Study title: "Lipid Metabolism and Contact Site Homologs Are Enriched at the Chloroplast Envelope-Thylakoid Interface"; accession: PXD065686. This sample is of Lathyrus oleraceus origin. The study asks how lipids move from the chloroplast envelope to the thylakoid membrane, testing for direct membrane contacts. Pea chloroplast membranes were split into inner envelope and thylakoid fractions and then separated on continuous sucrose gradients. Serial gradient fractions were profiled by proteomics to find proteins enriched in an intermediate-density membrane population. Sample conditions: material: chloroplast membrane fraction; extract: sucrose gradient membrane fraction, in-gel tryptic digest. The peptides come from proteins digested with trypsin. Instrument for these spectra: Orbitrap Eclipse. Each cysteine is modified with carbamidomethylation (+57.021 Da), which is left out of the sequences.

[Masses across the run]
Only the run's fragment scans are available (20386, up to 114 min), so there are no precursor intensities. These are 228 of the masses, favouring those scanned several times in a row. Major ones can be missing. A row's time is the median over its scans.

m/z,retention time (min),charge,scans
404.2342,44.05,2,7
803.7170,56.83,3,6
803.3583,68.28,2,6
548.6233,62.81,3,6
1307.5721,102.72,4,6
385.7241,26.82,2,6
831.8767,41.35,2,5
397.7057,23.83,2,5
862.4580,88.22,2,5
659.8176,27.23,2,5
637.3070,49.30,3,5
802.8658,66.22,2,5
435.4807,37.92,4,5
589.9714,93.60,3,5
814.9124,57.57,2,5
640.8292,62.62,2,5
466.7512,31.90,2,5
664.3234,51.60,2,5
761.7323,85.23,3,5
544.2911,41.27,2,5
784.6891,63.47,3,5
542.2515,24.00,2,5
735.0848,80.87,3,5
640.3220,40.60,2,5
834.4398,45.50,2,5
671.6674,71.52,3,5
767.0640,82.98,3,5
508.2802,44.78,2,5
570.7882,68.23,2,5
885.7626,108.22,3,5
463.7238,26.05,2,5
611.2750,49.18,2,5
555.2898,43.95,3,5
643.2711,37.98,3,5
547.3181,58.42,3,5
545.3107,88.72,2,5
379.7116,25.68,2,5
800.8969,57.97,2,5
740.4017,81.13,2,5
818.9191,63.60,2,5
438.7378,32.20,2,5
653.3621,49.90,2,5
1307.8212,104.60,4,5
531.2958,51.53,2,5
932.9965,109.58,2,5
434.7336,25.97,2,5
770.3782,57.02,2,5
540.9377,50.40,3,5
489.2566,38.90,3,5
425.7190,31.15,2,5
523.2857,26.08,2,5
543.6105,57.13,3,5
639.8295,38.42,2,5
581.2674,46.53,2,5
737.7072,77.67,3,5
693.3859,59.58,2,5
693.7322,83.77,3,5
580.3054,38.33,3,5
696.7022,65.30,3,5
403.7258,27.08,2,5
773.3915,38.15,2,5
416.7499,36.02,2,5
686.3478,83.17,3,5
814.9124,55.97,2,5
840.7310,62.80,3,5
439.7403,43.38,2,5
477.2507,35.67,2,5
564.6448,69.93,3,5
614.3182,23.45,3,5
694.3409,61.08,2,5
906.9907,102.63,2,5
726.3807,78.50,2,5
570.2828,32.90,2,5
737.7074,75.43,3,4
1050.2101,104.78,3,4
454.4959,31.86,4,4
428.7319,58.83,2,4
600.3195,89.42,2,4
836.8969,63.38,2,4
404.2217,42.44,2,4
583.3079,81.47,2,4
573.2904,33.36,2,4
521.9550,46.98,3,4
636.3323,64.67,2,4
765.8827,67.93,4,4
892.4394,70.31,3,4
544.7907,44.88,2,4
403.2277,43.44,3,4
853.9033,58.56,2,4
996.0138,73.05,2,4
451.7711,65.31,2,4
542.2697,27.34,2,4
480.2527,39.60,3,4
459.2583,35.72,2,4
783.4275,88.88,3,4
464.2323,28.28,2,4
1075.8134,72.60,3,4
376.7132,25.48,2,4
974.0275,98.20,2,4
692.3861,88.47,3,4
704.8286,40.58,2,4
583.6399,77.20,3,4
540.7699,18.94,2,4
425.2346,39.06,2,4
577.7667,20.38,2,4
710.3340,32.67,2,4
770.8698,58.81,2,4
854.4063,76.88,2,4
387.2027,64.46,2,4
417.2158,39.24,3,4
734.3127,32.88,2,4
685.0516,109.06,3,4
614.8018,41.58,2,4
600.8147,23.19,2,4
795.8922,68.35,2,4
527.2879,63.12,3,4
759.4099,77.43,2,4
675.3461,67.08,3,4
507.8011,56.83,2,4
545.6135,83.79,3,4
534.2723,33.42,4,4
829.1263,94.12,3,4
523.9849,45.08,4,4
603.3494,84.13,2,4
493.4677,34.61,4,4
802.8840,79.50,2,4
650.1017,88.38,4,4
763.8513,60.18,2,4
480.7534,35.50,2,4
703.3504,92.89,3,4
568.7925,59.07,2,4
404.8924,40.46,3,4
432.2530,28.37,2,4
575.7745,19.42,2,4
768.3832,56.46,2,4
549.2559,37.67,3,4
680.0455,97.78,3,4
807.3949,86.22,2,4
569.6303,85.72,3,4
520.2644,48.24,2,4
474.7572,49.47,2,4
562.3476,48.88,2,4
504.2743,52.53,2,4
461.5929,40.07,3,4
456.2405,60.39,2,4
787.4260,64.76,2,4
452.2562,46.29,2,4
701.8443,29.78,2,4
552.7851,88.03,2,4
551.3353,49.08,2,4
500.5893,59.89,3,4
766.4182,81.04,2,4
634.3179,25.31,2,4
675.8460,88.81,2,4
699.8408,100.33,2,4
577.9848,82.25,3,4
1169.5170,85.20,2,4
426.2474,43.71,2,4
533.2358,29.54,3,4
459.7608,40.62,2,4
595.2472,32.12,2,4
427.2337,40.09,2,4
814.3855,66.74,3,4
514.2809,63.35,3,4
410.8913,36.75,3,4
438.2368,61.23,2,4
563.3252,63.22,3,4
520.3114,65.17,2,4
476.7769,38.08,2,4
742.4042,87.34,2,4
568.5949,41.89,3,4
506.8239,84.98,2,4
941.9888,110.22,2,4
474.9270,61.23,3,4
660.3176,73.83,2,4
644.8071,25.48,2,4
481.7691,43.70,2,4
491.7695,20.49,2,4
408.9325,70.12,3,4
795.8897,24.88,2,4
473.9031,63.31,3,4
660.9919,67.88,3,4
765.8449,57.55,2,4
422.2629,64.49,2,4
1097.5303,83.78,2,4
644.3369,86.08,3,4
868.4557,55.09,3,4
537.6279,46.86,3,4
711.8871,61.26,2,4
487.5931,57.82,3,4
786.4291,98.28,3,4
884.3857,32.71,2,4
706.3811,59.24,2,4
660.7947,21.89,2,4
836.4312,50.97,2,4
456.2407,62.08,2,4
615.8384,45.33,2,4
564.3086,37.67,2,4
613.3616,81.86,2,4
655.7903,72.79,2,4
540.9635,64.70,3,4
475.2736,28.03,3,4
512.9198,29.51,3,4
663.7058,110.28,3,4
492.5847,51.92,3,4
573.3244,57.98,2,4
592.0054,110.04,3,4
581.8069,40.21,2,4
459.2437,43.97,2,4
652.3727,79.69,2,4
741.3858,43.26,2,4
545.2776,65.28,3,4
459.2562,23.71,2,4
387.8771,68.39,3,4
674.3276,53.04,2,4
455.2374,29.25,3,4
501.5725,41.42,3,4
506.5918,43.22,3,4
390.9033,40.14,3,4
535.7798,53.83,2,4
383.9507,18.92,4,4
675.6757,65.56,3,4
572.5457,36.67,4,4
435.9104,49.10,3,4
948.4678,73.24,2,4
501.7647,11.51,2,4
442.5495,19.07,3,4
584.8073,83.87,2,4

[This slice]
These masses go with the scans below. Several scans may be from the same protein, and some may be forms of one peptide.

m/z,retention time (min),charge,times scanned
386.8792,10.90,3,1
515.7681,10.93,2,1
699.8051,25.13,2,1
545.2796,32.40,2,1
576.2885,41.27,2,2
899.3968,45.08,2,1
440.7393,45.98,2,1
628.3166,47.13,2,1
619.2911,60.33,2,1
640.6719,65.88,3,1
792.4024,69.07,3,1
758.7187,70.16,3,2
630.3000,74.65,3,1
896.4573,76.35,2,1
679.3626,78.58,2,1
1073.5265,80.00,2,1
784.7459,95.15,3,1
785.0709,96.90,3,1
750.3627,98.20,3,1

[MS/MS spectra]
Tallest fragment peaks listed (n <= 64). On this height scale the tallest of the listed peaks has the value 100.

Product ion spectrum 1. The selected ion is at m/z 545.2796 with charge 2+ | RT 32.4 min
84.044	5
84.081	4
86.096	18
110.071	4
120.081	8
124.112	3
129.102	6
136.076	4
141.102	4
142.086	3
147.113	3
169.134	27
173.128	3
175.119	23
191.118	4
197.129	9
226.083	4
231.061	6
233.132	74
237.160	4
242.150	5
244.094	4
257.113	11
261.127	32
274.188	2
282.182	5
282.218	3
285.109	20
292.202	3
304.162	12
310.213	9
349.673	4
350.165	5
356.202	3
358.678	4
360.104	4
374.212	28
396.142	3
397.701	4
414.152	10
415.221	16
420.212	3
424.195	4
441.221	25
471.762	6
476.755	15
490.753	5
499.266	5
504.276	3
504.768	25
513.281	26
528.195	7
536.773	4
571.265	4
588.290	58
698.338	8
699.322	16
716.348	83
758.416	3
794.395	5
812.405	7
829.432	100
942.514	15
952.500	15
Peak labels:
  175.119 y_1
  304.162 y_2
  441.221 y_3
  588.290 y_4
  716.348 y_5
  358.678 y_5^2
  829.432 y_6
  415.221 y_6^2
  942.514 y_7
  471.762 y_7^2
  261.127 b_2
  374.212 b_3
  424.195 y_3-NH3
  571.265 y_4-NH3
  698.338 y_5-H2O
  699.322 y_5-NH3
  349.673 y_5-H2O^2
  350.165 y_5-NH3^2
  812.405 y_6-NH3
  197.129 b_2-CH4SO
  310.213 b_3-CH4SO
  356.202 b_3-H2O
  233.132 a_2
  513.281 parent-CH4SO^2
  242.150 LQ internal
  84.044 imm(E-H2O)
  86.096 imm(L/I)
  110.071 imm(H)
  120.081 imm(F)
Proposed peptides:
1. M(+15.99)LLQFHER (confidence 99%)

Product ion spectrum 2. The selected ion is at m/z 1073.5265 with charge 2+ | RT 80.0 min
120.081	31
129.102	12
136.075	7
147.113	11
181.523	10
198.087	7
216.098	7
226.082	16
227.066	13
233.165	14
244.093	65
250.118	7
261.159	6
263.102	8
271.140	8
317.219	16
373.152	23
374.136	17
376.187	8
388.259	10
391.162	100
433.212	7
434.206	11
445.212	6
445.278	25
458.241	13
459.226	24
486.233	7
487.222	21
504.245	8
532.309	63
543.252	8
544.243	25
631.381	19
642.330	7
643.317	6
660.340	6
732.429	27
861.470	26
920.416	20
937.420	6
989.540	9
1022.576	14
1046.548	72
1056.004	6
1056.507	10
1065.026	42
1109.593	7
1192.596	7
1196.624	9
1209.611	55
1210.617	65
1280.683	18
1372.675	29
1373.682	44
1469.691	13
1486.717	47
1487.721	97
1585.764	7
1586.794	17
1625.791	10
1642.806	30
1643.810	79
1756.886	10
Peak labels:
  147.113 y_1
  317.219 y_3
  388.259 y_4
  445.278 y_5
  532.309 y_6
  631.381 y_7
  732.429 y_8
  861.470 y_9
  1046.548 y_11
  1209.611 y_12
  1372.675 y_13
  1486.717 y_14
  1642.806 y_16
  244.093 b_2
  391.162 b_3
  504.245 b_4
  660.340 b_6
  129.102 y_1-H2O
  1192.596 y_12-NH3
  1469.691 y_14-NH3
  1625.791 y_16-NH3
  226.082 b_2-H2O
  227.066 b_2-NH3
  373.152 b_3-H2O
  374.136 b_3-NH3
  486.233 b_4-H2O
  487.222 b_4-NH3
  543.252 b_5-H2O
  544.243 b_5-NH3
  642.330 b_6-H2O
  643.317 b_6-NH3
  920.416 b_8-NH3
  216.098 a_2
  1065.026 parent-NH3^2
  233.165 FI-CO internal
  261.159 FI internal
  263.102 DF internal
  271.140 GVN internal
  376.187 DFI internal
  433.212 DFIG internal
  434.206 GVNY internal
  120.081 imm(F)
  136.075 imm(Y)
  1210.617 y_12 iso1
  1373.682 y_13 iso1
Proposed peptides:
1. QDFIGVNYYGQETVSGAGLK (confidence 99%)

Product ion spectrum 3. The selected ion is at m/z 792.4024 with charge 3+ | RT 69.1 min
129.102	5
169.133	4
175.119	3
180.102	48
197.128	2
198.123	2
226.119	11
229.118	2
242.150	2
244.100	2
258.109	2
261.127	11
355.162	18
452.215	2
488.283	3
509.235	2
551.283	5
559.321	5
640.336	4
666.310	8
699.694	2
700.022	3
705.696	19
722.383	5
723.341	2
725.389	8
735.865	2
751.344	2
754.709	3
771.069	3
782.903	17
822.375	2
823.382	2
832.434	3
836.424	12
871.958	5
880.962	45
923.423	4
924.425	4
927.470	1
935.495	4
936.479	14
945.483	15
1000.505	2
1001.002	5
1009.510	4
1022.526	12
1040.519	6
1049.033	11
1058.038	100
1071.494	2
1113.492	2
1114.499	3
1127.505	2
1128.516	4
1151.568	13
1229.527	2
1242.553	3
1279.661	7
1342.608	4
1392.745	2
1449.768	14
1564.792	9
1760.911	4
Peak labels:
  175.119 y_1
  488.283 y_4
  559.321 y_5
  722.383 y_6
  836.424 y_7
  935.495 y_8
  1022.526 y_9
  1151.568 y_10
  1279.661 y_11
  640.336 y_11^2
  1392.745 y_12
  1449.768 y_13
  725.389 y_13^2
  1564.792 y_14
  782.903 y_14^2
  832.434 y_15^2
  1760.911 y_16
  880.962 y_16^2
  945.483 y_17^2
  1009.510 y_18^2
  1058.038 y_19^2
  705.696 y_19^3
  754.709 y_20^3
  261.127 b_2
  871.958 y_16-H2O^2
  936.479 y_17-H2O^2
  1000.505 y_18-H2O^2
  1001.002 y_18-NH3^2
  1049.033 y_19-H2O^2
  197.128 b_2-CH4SO
  551.283 b_5-CH4SO
  771.069 parent-CH4SO^3
  198.123 PQ-CO internal
  226.119 PQ internal
  258.109 QE internal
  355.162 PQE internal
  452.215 PQEP internal
  666.310 PQEPVN(+0.98) internal
Proposed peptides:
1. IM(+15.99)PQEPVN(+0.98)GLKESVNYAALER (confidence 99%)

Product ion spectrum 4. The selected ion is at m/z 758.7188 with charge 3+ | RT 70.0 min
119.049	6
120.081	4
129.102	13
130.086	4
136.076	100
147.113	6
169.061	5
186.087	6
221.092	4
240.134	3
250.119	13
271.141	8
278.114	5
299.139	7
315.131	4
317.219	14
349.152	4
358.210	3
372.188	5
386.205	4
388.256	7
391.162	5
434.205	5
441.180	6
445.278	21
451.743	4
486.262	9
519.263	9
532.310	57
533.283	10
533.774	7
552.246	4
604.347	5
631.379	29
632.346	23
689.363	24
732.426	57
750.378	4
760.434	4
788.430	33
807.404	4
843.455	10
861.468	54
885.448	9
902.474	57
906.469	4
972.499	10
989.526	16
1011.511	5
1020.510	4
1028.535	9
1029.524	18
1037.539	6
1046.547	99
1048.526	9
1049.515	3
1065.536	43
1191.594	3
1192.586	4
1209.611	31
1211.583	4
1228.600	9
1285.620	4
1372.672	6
Compared with scan 2, this peptide measures about 128.10 Da heavier. Recurring here: that scan's y_5, y_6, y_7, y_8, y_9, y_11, y_12 and y_13. Moved by the same mass: scan 2's b_2 to 372.188 (b_3 here), b_4 to 632.346 (b_5 here), b_6 to 788.430 (b_7 here).
Peak labels:
  147.113 y_1
  317.219 y_3
  388.256 y_4
  445.278 y_5
  532.310 y_6
  631.379 y_7
  732.426 y_8
  861.468 y_9
  989.526 y_10
  1046.547 y_11
  1209.611 y_12
  1372.672 y_13
  372.188 b_3
  632.346 b_5
  689.363 b_6
  788.430 b_7
  902.474 b_8
  451.743 b_8^2
  1065.536 b_9
  1228.600 b_10
  1285.620 b_11
  129.102 y_1-H2O
  130.086 y_1-NH3
  843.455 y_9-H2O
  972.499 y_10-NH3
  486.262 y_10-H2O^2
  1028.535 y_11-H2O
  1029.524 y_11-NH3
  1191.594 y_12-H2O
  1192.586 y_12-NH3
  240.134 b_2-NH3
  120.081 b_2-H2O^2
  386.205 b_7-NH3^2
  885.448 b_8-NH3
  1211.583 b_10-NH3
  604.347 a_5
  760.434 a_7
  1037.539 a_9
  186.087 GQ internal
  221.092 YG internal
  250.119 NY-CO internal
  271.141 GVN internal
  278.114 NY internal
  315.131 GQE internal
  349.152 YGQ internal
  391.162 QDF internal
  434.205 GVNY internal
  441.180 NYY internal
  136.076 imm(Y)
Proposed peptides:
1. KQDFIGVNYYGQETVSGAGLK (confidence 99%)

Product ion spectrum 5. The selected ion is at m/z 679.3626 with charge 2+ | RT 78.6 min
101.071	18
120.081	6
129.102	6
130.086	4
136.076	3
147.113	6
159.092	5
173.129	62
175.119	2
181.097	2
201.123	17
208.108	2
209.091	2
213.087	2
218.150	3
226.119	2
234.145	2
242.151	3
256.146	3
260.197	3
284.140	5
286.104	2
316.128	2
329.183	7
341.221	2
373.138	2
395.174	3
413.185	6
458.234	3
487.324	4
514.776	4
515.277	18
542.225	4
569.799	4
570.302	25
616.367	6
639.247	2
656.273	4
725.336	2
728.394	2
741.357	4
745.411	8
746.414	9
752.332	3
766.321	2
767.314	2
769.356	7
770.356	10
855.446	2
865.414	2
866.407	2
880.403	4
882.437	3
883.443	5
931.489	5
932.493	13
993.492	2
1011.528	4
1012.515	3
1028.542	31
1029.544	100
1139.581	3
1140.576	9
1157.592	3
Peak labels:
  147.113 y_1
  260.197 y_2
  487.324 y_4
  616.367 y_5
  745.411 y_6
  931.489 y_7
  1028.542 y_8
  514.776 y_8^2
  201.123 b_2
  329.183 b_3
  741.357 b_6
  129.102 y_1-H2O
  130.086 y_1-NH3
  1139.581 y_9-NH3
  569.799 y_9-H2O^2
  173.129 a_2
  341.221 NLL internal
  373.138 EEN internal
  395.174 PWE-H2O internal
  413.185 PWE internal
  542.225 PWEE internal
  769.356 PWEENL internal
  101.071 imm(Q)
  159.092 imm(W)
  515.277 y_8^2 iso1
  570.302 y_9-H2O^2 iso1
  746.414 y_6 iso1
  770.356 PWEENL internal iso1
  932.493 y_7 iso1
  1029.544 y_8 iso1
  1140.576 y_9-NH3 iso1
Proposed peptides:
1. SLQPWEENLLK picked at isotope +1 (confidence 99%)

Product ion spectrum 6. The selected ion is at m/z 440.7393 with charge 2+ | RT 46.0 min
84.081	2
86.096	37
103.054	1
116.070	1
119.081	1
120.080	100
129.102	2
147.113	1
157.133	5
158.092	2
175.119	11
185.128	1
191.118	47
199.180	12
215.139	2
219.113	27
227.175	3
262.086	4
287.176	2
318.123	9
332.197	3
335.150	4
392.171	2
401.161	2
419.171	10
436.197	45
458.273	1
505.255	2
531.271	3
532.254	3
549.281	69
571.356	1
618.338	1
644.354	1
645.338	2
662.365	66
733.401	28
Peak labels:
  175.119 y_1
  335.150 y_2
  436.197 y_3
  549.281 y_4
  662.365 y_5
  733.401 y_6
  219.113 b_2
  332.197 b_3
  158.092 y_1-NH3
  318.123 y_2-NH3
  419.171 y_3-NH3
  531.271 y_4-H2O
  532.254 y_4-NH3
  644.354 y_5-H2O
  645.338 y_5-NH3
  191.118 a_2
  157.133 AI-CO internal
  185.128 AI internal
  199.180 II-CO internal
  215.139 IT internal
  227.175 II internal
  262.086 TC internal
  86.096 imm(L/I)
  120.080 imm(F)
Proposed peptides:
1. FAIITCR (confidence 99%)

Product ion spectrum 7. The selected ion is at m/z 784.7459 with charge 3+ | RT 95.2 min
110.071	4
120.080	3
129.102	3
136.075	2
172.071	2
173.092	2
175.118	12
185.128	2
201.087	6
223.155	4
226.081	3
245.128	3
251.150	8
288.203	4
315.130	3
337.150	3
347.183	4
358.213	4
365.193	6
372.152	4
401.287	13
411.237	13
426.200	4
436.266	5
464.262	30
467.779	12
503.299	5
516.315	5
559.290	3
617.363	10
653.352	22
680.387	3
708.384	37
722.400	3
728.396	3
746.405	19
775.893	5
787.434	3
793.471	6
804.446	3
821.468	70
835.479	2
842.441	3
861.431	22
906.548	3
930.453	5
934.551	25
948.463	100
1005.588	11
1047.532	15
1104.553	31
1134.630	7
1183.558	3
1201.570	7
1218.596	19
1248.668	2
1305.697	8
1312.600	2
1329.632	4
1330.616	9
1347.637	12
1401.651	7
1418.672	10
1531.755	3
Peak labels:
  175.118 y_1
  288.203 y_2
  401.287 y_3
  516.315 y_4
  617.363 y_5
  746.405 y_6
  861.431 y_7
  948.463 y_8
  1047.532 y_9
  1104.553 y_10
  1218.596 y_11
  1347.637 y_12
  1418.672 y_13
  1531.755 y_14
  251.150 b_2
  365.193 b_3
  464.262 b_4
  708.384 b_6
  821.468 b_7
  411.237 b_7^2
  934.551 b_8
  467.779 b_8^2
  1005.588 b_9
  503.299 b_9^2
  1134.630 b_10
  1248.668 b_11
  1305.697 b_12
  653.352 b_12^2
  728.396 y_6-H2O
  930.453 y_8-H2O
  1201.570 y_11-NH3
  1329.632 y_12-H2O
  1330.616 y_12-NH3
  1401.651 y_13-NH3
  347.183 b_3-H2O
  804.446 b_7-NH3
  223.155 a_2
  436.266 a_4
  680.387 a_6
  793.471 a_7
  172.071 NG internal
  173.092 AE-CO internal
  185.128 IA internal
  201.087 AE internal
  245.128 PF internal
  315.130 AEN internal
  358.213 PFI internal
  372.152 AENG internal
  110.071 imm(H)
  120.080 imm(F)
Proposed peptides:
1. HLNVPFIIAENGVSDETDLIR (confidence 99%)

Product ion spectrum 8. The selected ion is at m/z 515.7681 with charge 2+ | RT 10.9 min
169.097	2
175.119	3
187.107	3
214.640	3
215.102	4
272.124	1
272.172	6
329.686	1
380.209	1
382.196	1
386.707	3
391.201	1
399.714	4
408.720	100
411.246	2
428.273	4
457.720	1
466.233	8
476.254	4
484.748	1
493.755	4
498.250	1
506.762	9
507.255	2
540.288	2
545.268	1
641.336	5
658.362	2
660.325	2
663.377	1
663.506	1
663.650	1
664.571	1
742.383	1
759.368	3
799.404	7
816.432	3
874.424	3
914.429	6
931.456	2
Peak labels:
  175.119 y_1
  272.172 y_2
  428.273 y_3
  658.362 y_5
  329.686 y_5^2
  380.209 y_6^2
  816.432 y_7
  408.720 y_7^2
  931.456 y_8
  466.233 y_8^2
  215.102 b_2
  272.124 b_3
  759.368 b_7
  411.246 y_3-NH3
  540.288 y_4-NH3
  641.336 y_5-NH3
  742.383 y_6-NH3
  799.404 y_7-NH3
  399.714 y_7-H2O^2
  914.429 y_8-NH3
  457.720 y_8-NH3^2
  187.107 a_2
  506.762 parent-H2O^2
  507.255 parent-NH3^2
Proposed peptides:
1. VDGTTERPR (confidence 99%)

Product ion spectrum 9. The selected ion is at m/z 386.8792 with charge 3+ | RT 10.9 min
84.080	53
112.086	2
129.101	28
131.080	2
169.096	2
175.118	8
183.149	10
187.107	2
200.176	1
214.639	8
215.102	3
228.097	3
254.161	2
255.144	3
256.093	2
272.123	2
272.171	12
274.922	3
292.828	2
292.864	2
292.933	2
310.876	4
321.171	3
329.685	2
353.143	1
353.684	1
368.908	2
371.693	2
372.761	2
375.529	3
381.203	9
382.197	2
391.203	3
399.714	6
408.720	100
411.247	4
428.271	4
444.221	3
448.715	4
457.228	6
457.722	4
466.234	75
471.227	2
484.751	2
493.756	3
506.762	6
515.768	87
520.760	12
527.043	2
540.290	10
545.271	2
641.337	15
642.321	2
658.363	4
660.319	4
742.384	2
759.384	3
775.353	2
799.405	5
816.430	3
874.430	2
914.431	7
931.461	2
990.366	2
Relative to scan 8, this peptide measures about 128.09 Da heavier. The peaks in common include scan 8's y_2, y_3, y_5, y_5^2, y_7, y_7^2, y_8 and y_8^2.
Peak labels:
  175.118 y_1
  272.171 y_2
  428.271 y_3
  214.639 y_3^2
  658.363 y_5
  329.685 y_5^2
  816.430 y_7
  408.720 y_7^2
  931.461 y_8
  466.234 y_8^2
  515.768 y_9^2
  254.161 y_2-H2O
  255.144 y_2-NH3
  411.247 y_3-NH3
  540.290 y_4-NH3
  641.337 y_5-NH3
  321.171 y_5-NH3^2
  742.384 y_6-NH3
  371.693 y_6-NH3^2
  799.405 y_7-NH3
  399.714 y_7-H2O^2
  914.431 y_8-NH3
  457.228 y_8-H2O^2
  457.722 y_8-NH3^2
  506.762 y_9-H2O^2
  200.176 a_2
  381.203 parent-NH3^3
  187.107 VD-CO internal
  215.102 VD internal
  272.123 VDG internal
  84.080 imm(K-NH3)
  112.086 imm(R-NH3)
Proposed peptides:
1. KVDGTTERPR (confidence 99%)

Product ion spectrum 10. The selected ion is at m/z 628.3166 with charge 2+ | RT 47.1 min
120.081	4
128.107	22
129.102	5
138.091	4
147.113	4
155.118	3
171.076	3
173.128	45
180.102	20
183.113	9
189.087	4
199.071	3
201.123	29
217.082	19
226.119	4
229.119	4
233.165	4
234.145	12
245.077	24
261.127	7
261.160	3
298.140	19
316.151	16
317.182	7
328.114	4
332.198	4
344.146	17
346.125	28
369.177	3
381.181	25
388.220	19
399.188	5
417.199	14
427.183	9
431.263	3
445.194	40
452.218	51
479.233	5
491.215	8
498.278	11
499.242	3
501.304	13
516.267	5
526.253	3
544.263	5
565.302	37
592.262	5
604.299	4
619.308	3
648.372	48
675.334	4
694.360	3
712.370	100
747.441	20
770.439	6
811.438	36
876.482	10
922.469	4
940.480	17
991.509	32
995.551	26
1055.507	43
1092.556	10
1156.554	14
Peak labels:
  147.113 y_1
  234.145 y_2
  381.181 y_3
  452.218 y_4
  565.302 y_5
  712.370 y_6
  811.438 y_7
  940.480 y_8
  1055.507 y_9
  1156.554 y_10
  201.123 b_2
  316.151 b_3
  445.194 b_4
  544.263 b_5
  129.102 y_1-H2O
  317.182 y_3-CH4SO
  388.220 y_4-CH4SO
  501.304 y_5-CH4SO
  648.372 y_6-CH4SO
  694.360 y_6-H2O
  747.441 y_7-CH4SO
  876.482 y_8-CH4SO
  922.469 y_8-H2O
  991.509 y_9-CH4SO
  1092.556 y_10-CH4SO
  183.113 b_2-H2O
  298.140 b_3-H2O
  427.183 b_4-H2O
  526.253 b_5-H2O
  173.128 a_2
  417.199 a_4
  516.267 a_5
  619.308 parent-H2O^2
  189.087 TD-CO internal
  199.071 TD-H2O internal
  217.082 TD internal
  229.119 EV internal
  233.165 FI-CO internal
  245.077 DE internal
  261.160 FI internal
  328.114 TDE-H2O internal
  332.198 FIA internal
  344.146 DEV internal
  346.125 TDE internal
  431.263 VFIA internal
  479.233 FIAM(+15.99) internal
  491.215 DEVF internal
  120.081 imm(F)
Proposed peptides:
1. VTDEVFIAM(+15.99)SK (confidence 99%)

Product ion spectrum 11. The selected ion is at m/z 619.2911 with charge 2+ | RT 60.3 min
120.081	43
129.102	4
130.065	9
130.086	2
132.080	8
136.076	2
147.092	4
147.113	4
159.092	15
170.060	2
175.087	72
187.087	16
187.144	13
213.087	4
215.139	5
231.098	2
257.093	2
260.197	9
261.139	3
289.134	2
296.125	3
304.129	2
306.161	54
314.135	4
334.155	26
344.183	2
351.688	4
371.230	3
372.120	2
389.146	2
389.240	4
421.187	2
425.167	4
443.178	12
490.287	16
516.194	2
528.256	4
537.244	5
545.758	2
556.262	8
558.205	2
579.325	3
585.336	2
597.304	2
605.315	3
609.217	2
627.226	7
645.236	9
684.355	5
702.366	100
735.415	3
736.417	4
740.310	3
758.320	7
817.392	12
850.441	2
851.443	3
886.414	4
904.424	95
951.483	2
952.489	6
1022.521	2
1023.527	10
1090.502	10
Peak labels:
  147.113 y_1
  260.197 y_2
  389.240 y_3
  490.287 y_4
  605.315 y_5
  702.366 y_6
  351.688 y_6^2
  817.392 y_7
  904.424 y_8
  1090.502 y_9
  545.758 y_9^2
  334.155 b_2
  421.187 b_3
  129.102 y_1-H2O
  130.086 y_1-NH3
  371.230 y_3-H2O
  684.355 y_6-H2O
  886.414 y_8-H2O
  537.244 y_9-NH3^2
  306.161 a_2
  213.087 DP internal
  231.098 TE internal
  296.125 PDT-H2O internal
  314.135 PDT internal
  344.183 TEL internal
  389.146 WSD internal
  443.178 PDTE internal
  556.262 PDTEL internal
  120.081 imm(F)
  159.092 imm(W)
Proposed peptides:
1. FWSDPDTELK (confidence 99%)

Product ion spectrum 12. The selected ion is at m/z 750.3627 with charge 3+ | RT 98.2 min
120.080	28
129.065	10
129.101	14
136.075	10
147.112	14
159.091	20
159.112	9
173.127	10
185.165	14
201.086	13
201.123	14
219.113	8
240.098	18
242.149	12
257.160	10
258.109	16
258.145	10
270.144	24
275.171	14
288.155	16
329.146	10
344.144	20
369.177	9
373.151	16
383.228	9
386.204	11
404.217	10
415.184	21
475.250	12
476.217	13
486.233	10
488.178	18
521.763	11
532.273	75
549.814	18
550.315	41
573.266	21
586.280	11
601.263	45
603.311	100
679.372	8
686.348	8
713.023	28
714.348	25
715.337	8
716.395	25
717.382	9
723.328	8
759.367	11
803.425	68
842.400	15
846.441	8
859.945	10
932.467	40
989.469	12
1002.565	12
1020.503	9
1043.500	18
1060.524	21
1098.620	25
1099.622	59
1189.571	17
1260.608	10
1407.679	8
Peak labels:
  147.112 y_1
  275.171 y_2
  404.217 y_3
  475.250 y_4
  532.273 y_5
  603.311 y_6
  716.395 y_7
  803.425 y_8
  932.467 y_9
  1260.608 y_12
  1407.679 y_13
  344.144 b_3
  415.184 b_4
  601.263 b_5
  714.348 b_6
  842.400 b_7
  989.469 b_8
  1060.524 b_9
  1189.571 b_10
  129.101 y_1-H2O
  257.160 y_2-H2O
  258.145 y_2-NH3
  386.204 y_3-H2O
  586.280 y_6-NH3
  521.763 y_10-H2O^2
  759.367 y_14-H2O^2
  1043.500 b_9-NH3
  201.123 a_2
  573.266 a_5
  686.348 a_6
  129.065 AG internal
  201.086 AE internal
  219.113 FA internal
  240.098 EQ-H2O internal
  242.149 IQ internal
  258.109 EQ internal
  329.146 AEQ internal
  373.151 DAW internal
  476.217 QFAE internal
  486.233 DAWI internal
  488.178 DDAW internal
  120.080 imm(F)
  159.091 imm(W)
Proposed peptides:
1. LDDAWIQFAEQESIAGAEQK (confidence 99%)

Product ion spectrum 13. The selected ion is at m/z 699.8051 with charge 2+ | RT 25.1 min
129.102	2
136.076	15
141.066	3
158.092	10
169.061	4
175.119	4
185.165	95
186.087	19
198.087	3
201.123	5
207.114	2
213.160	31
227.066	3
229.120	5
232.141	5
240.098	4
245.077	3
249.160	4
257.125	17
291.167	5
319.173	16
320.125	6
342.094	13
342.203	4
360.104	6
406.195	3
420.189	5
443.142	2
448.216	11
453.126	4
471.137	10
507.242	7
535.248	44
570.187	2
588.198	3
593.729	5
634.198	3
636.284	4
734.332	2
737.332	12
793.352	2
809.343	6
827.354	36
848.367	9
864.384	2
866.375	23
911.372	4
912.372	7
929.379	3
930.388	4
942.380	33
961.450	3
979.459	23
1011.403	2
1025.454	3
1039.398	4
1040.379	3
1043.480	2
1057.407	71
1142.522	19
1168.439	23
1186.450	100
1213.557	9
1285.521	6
Peak labels:
  175.119 y_1
  232.141 y_2
  319.173 y_3
  448.216 y_4
  535.248 y_5
  827.354 y_7
  942.380 y_8
  1057.407 y_9
  1186.450 y_10
  593.729 y_10^2
  1285.521 y_11
  213.160 b_2
  342.203 b_3
  158.092 y_1-NH3
  809.343 y_7-H2O
  1039.398 y_9-H2O
  1040.379 y_9-NH3
  1168.439 y_10-H2O
  185.165 a_2
  201.123 VE-CO internal
  227.066 EN(+0.98)-H2O internal
  229.120 VE internal
  245.077 EN(+0.98) internal
  342.094 EN(+0.98)D-H2O internal
  360.104 EN(+0.98)D internal
  136.076 imm(Y)
Proposed peptides:
1. LVEN(+0.98)DEYSESGR (confidence 99%)

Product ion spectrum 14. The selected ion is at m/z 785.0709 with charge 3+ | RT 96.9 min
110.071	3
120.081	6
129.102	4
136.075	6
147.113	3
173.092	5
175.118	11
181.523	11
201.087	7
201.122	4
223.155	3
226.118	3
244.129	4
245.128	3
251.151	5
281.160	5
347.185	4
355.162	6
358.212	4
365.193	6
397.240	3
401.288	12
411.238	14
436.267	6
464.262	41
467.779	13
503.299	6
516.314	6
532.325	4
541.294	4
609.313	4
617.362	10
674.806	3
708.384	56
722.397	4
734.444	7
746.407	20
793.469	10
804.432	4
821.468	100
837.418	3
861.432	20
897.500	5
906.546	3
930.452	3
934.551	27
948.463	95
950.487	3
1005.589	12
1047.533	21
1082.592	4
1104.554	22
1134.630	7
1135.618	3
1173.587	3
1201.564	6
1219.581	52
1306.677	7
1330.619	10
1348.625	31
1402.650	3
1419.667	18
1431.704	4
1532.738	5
Against scan 7, this peptide measures about 0.97 Da heavier. Recurring here: scan 7's y_3, y_4, y_5, y_6, y_7, y_8, y_9 and y_10. Moved by the same mass: that scan's b_12 to 1306.677, y_11 to 1219.581, y_12 to 1348.625, y_13 to 1419.667, y_14 to 1532.738.
Peak labels:
  175.118 y_1
  401.288 y_3
  516.314 y_4
  617.362 y_5
  746.407 y_6
  861.432 y_7
  948.463 y_8
  1047.533 y_9
  1104.554 y_10
  1219.581 y_11
  1348.625 y_12
  1419.667 y_13
  1532.738 y_14
  251.151 b_2
  365.193 b_3
  464.262 b_4
  281.160 b_5^2
  708.384 b_6
  821.468 b_7
  411.238 b_7^2
  934.551 b_8
  467.779 b_8^2
  1005.589 b_9
  503.299 b_9^2
  1134.630 b_10
  1306.677 b_12
  930.452 y_8-H2O
  1201.564 y_11-H2O
  1330.619 y_12-H2O
  347.185 b_3-H2O
  223.155 a_2
  436.267 a_4
  793.469 a_7
  173.092 AE-CO internal
  201.087 AE internal
  226.118 GVS-H2O internal
  244.129 GVS internal
  245.128 PF internal
  358.212 PFI internal
  110.071 imm(H)
  120.081 imm(F)
Proposed peptides:
1. HLNVPFIIAEN(+0.98)GVSDETDLIR (confidence 99%)

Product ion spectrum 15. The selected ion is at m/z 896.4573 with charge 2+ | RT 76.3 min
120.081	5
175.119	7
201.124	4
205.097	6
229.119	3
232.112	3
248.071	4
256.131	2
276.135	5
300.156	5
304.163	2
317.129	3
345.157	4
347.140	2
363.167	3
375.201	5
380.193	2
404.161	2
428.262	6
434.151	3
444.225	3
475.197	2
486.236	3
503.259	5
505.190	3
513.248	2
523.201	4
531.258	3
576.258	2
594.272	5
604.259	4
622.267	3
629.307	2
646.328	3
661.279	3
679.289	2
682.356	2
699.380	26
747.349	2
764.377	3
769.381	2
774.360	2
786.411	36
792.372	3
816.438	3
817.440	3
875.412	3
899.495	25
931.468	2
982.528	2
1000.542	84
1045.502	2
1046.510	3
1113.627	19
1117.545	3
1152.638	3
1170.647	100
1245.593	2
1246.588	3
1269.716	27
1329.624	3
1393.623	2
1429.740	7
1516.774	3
Peak labels:
  175.119 y_1
  304.163 y_2
  375.201 y_3
  503.259 y_4
  699.380 y_6
  786.411 y_7
  899.495 y_8
  1000.542 y_9
  1113.627 y_10
  1170.647 y_11
  1269.716 y_12
  1429.740 y_13
  1516.774 y_14
  205.097 b_2
  276.135 b_3
  363.167 b_4
  523.201 b_5
  622.267 b_6
  679.289 b_7
  792.372 b_8
  486.236 y_4-NH3
  682.356 y_6-NH3
  769.381 y_7-NH3
  982.528 y_9-H2O
  1152.638 y_11-H2O
  345.157 b_4-H2O
  505.190 b_5-H2O
  604.259 b_6-H2O
  661.279 b_7-H2O
  774.360 b_8-H2O
  875.412 b_9-H2O
  594.272 a_6
  764.377 a_8
  201.124 LS internal
  248.071 SC internal
  317.129 CVG internal
  347.140 SCV internal
  404.161 SCVG internal
  120.081 imm(F)
Proposed peptides:
1. FGASCVGITLSPVQAER (confidence 99%)

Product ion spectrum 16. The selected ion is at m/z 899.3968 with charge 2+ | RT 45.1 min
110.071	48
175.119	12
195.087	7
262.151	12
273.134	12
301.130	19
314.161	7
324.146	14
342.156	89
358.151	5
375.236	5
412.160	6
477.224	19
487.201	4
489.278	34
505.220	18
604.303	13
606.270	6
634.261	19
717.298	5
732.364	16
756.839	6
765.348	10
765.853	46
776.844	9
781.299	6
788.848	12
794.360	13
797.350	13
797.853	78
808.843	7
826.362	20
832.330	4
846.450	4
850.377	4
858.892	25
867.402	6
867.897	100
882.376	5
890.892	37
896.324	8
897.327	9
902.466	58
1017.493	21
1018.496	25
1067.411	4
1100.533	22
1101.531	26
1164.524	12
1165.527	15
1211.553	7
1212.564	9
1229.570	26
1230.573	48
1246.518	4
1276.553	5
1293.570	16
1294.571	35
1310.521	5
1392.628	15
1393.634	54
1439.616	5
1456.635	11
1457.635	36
Peak labels:
  175.119 y_1
  262.151 y_2
  375.236 y_3
  489.278 y_4
  604.303 y_5
  732.364 y_6
  902.466 y_8
  1017.493 y_9
  1164.524 y_10
  1293.570 y_11
  1456.635 y_12
  797.350 y_13^2
  342.156 b_3
  505.220 b_4
  634.261 b_5
  781.299 b_6
  896.324 b_7
  1100.533 y_10-CH4SO
  1229.570 y_11-CH4SO
  1276.553 y_11-NH3
  1392.628 y_12-CH4SO
  1439.616 y_12-NH3
  765.348 y_13-CH4SO^2
  324.146 b_3-H2O
  717.298 b_6-CH4SO
  832.330 b_7-CH4SO
  314.161 a_3
  477.224 a_4
  606.270 a_5
  867.402 parent-CH4SO^2
  358.151 GHY internal
  110.071 imm(H)
  897.327 b_7 iso1
  1018.496 y_9 iso1
  1101.531 y_10-CH4SO iso1
  1165.527 y_10 iso1
Proposed peptides:
1. FGHYEM(+15.99)DGLQDNLSR (confidence 99%)

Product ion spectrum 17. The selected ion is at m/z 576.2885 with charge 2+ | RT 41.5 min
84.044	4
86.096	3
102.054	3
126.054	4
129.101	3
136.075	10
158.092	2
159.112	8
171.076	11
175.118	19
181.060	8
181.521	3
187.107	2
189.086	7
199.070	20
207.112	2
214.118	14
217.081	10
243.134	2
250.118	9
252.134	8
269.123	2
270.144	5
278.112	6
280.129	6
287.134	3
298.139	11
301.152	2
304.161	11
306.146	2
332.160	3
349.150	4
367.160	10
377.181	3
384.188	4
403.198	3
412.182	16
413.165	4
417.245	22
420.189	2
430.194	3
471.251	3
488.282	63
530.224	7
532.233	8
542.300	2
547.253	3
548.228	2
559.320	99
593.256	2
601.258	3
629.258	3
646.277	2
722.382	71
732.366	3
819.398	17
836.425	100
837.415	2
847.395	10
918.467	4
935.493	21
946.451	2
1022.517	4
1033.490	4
Against scan 3, this peptide measures about 1223.62 Da lighter. Shared peaks include that scan's y_1, y_4, y_5, y_6, y_7, y_8 and y_9.
Peak labels:
  175.118 y_1
  304.161 y_2
  417.245 y_3
  488.282 y_4
  559.320 y_5
  722.382 y_6
  836.425 y_7
  935.493 y_8
  1022.517 y_9
  217.081 b_2
  430.194 b_4
  593.256 b_5
  158.092 y_1-NH3
  287.134 y_2-NH3
  471.251 y_4-NH3
  819.398 y_7-NH3
  918.467 y_8-NH3
  199.070 b_2-H2O
  298.139 b_3-H2O
  412.182 b_4-H2O
  413.165 b_4-NH3
  646.277 b_6-H2O
  102.054 a_1
  189.086 a_2
  159.112 SV-CO internal
  187.107 SV internal
  214.118 VN internal
  243.134 LE internal
  250.118 NY-CO internal
  278.112 NY internal
  301.152 SVN internal
  306.146 YAA internal
  349.150 NYA internal
  377.181 VNY internal
  420.189 NYAA internal
  84.044 imm(E-H2O)
  86.096 imm(L/I)
  136.075 imm(Y)
Proposed peptides:
1. ESVNYAALER (confidence 99%)

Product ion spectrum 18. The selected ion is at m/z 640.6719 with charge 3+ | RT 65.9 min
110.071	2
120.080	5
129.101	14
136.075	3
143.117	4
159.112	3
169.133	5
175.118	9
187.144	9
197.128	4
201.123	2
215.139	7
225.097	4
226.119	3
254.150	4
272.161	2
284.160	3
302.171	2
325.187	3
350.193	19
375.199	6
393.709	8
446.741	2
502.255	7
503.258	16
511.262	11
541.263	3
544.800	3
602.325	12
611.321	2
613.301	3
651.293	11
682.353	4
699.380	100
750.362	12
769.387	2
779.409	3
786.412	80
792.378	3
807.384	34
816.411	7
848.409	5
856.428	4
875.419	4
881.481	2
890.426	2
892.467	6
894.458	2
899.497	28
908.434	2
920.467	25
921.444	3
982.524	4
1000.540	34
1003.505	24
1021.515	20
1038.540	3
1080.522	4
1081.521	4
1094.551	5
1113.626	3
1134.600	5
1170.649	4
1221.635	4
Against scan 15, the neutral mass is about 128.09 Da heavier. Shared peaks include scan 15's y_3, y_4, y_6, y_7, y_8, y_9, y_10 and y_11. Shifted by that mass: scan 15's b_5 to 651.293 (b_6 here), b_6 to 750.362 (b_7 here), b_7 to 807.384 (b_8 here), b_8 to 920.467 (b_9 here).
Peak labels:
  175.118 y_1
  375.199 y_3
  503.258 y_4
  602.325 y_5
  699.380 y_6
  350.193 y_6^2
  786.412 y_7
  393.709 y_7^2
  899.497 y_8
  1000.540 y_9
  1113.626 y_10
  1170.649 y_11
  651.293 b_6
  750.362 b_7
  807.384 b_8
  920.467 b_9
  1021.515 b_10
  511.262 b_10^2
  1134.600 b_11
  1221.635 b_12
  611.321 b_12^2
  682.353 y_6-NH3
  769.387 y_7-NH3
  881.481 y_8-H2O
  982.524 y_9-H2O
  1003.505 b_10-H2O
  502.255 b_10-H2O^2
  892.467 a_9
  169.133 PV-CO internal
  187.144 IT-CO internal
  197.128 PV internal
  201.123 LS internal
  215.139 IT internal
  254.150 GIT-H2O internal
  272.161 GIT internal
  284.160 SPV internal
  302.171 TLS internal
  325.187 PVQ internal
  120.080 imm(F)
Proposed peptides:
1. KFGASCVGITLSPVQAER (confidence 99%)

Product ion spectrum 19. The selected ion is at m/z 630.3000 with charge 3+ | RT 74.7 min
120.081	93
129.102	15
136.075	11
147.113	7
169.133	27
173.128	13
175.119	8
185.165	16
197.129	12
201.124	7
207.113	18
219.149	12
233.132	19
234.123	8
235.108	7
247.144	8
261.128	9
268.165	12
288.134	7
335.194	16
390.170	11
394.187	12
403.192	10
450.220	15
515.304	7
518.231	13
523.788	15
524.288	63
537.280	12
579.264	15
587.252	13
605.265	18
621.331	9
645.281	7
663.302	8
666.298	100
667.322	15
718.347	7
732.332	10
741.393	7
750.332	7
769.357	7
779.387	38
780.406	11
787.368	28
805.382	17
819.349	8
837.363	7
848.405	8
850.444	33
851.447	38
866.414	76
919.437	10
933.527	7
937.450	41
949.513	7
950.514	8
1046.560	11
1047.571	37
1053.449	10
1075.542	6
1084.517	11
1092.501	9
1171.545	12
Peak labels:
  147.113 y_1
  335.194 y_3
  450.220 y_4
  579.264 y_5
  666.298 y_6
  779.387 y_7
  866.414 y_8
  937.450 y_9
  1084.517 y_10
  1171.545 y_11
  261.128 b_2
  390.170 b_3
  518.231 b_4
  605.265 b_5
  718.347 b_6
  805.382 b_7
  129.102 y_1-H2O
  848.405 y_8-H2O
  919.437 y_9-H2O
  197.129 b_2-CH4SO
  587.252 b_5-H2O
  787.368 b_7-H2O
  1092.501 b_10-H2O
  233.132 a_2
  173.128 SL-CO internal
  201.124 SL internal
  207.113 SF-CO internal
  235.108 SF internal
  120.081 imm(F)
Proposed peptides:
1. M(+15.99)IEQSLSFASLSEDSTK (confidence 99%)
Probable co-eluting peptide: LVPVALEGSAFR, charge 2, m/z 629.86; its peaks: y_1 175.119, y_5 537.280, y_8 850.444, y_9 949.513, y_10 1046.560

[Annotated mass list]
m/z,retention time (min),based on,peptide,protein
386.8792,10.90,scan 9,KVDGTTERPR,Large ribosomal subunit protein uL18c (A0A9D5BBD9)
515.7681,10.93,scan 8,VDGTTERPR,Large ribosomal subunit protein uL18c (A0A9D5BBD9)
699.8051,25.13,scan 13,LVEN(+0.98)DEYSESGR,Beta-glucosidase-like sfr2 (A0A9D4X830)
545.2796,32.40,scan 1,M(+15.99)LLQFHER,Beta-glucosidase-like sfr2 (A0A9D4X830)
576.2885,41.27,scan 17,ESVNYAALER,Beta-glucosidase-like sfr2 (A0A9D4X830)
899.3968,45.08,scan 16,FGHYEM(+15.99)DGLQDNLSR,Beta-glucosidase-like sfr2 (A0A9D4X830)
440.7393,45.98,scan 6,FAIITCR,Tocopherol O-methyltransferase (A0A9D4W3I7)
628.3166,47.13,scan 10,VTDEVFIAM(+15.99)SK,Phytoene dehydrogenase (A0A9D4WQ12)
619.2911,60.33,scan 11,FWSDPDTELK,Beta-glucosidase-like sfr2 (A0A9D4X830)
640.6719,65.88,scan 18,KFGASCVGITLSPVQAER,Tocopherol O-methyltransferase (A0A9D4W3I7)
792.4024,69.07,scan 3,IM(+15.99)PQEPVN(+0.98)GLKESVNYAALER,Beta-glucosidase-like sfr2 (A0A9D4X830)
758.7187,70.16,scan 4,KQDFIGVNYYGQETVSGAGLK,Beta-glucosidase-like sfr2 (A0A9D4X830)
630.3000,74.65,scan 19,M(+15.99)IEQSLSFASLSEDSTK,Tocopherol O-methyltransferase (A0A9D4W3I7)
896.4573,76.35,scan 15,FGASCVGITLSPVQAER,Tocopherol O-methyltransferase (A0A9D4W3I7)
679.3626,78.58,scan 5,SLQPWEENLLK picked at isotope +1,Tocopherol O-methyltransferase (A0A9D4W3I7)
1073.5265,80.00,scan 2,QDFIGVNYYGQETVSGAGLK,Beta-glucosidase-like sfr2 (A0A9D4X830)
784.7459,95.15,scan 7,HLNVPFIIAENGVSDETDLIR,Beta-glucosidase-like sfr2 (A0A9D4X830)
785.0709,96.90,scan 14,HLNVPFIIAEN(+0.98)GVSDETDLIR,Beta-glucosidase-like sfr2 (A0A9D4X830)
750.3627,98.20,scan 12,LDDAWIQFAEQESIAGAEQK,Beta-glucosidase-like sfr2 (A0A9D4X830)

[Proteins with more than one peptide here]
- Scans 1, 2, 3, 4, 7, 11, 12, 13, 14, 16 and 17: 10 peptides of Beta-glucosidase-like sfr2 (KIW84_040807, A0A9D4X830). These scans cover residues 78-97, 174-183, 202-222, 389-421, 431-438, 441-461 and 589-603 of its 630 residues.
- Scans 5, 6, 15, 18 and 19: 5 peptides of Tocopherol O-methyltransferase (KIW84_060660, A0A9D4W3I7). These scans cover residues 114-130, 152-169, 248-258 and 344-350 of its 354 residues.
- Scans 8 and 9: 2 peptides of Large ribosomal subunit protein uL18c (KIW84_010377, A0A9D5BBD9). These scans cover residues 61-70 of its 164 residues.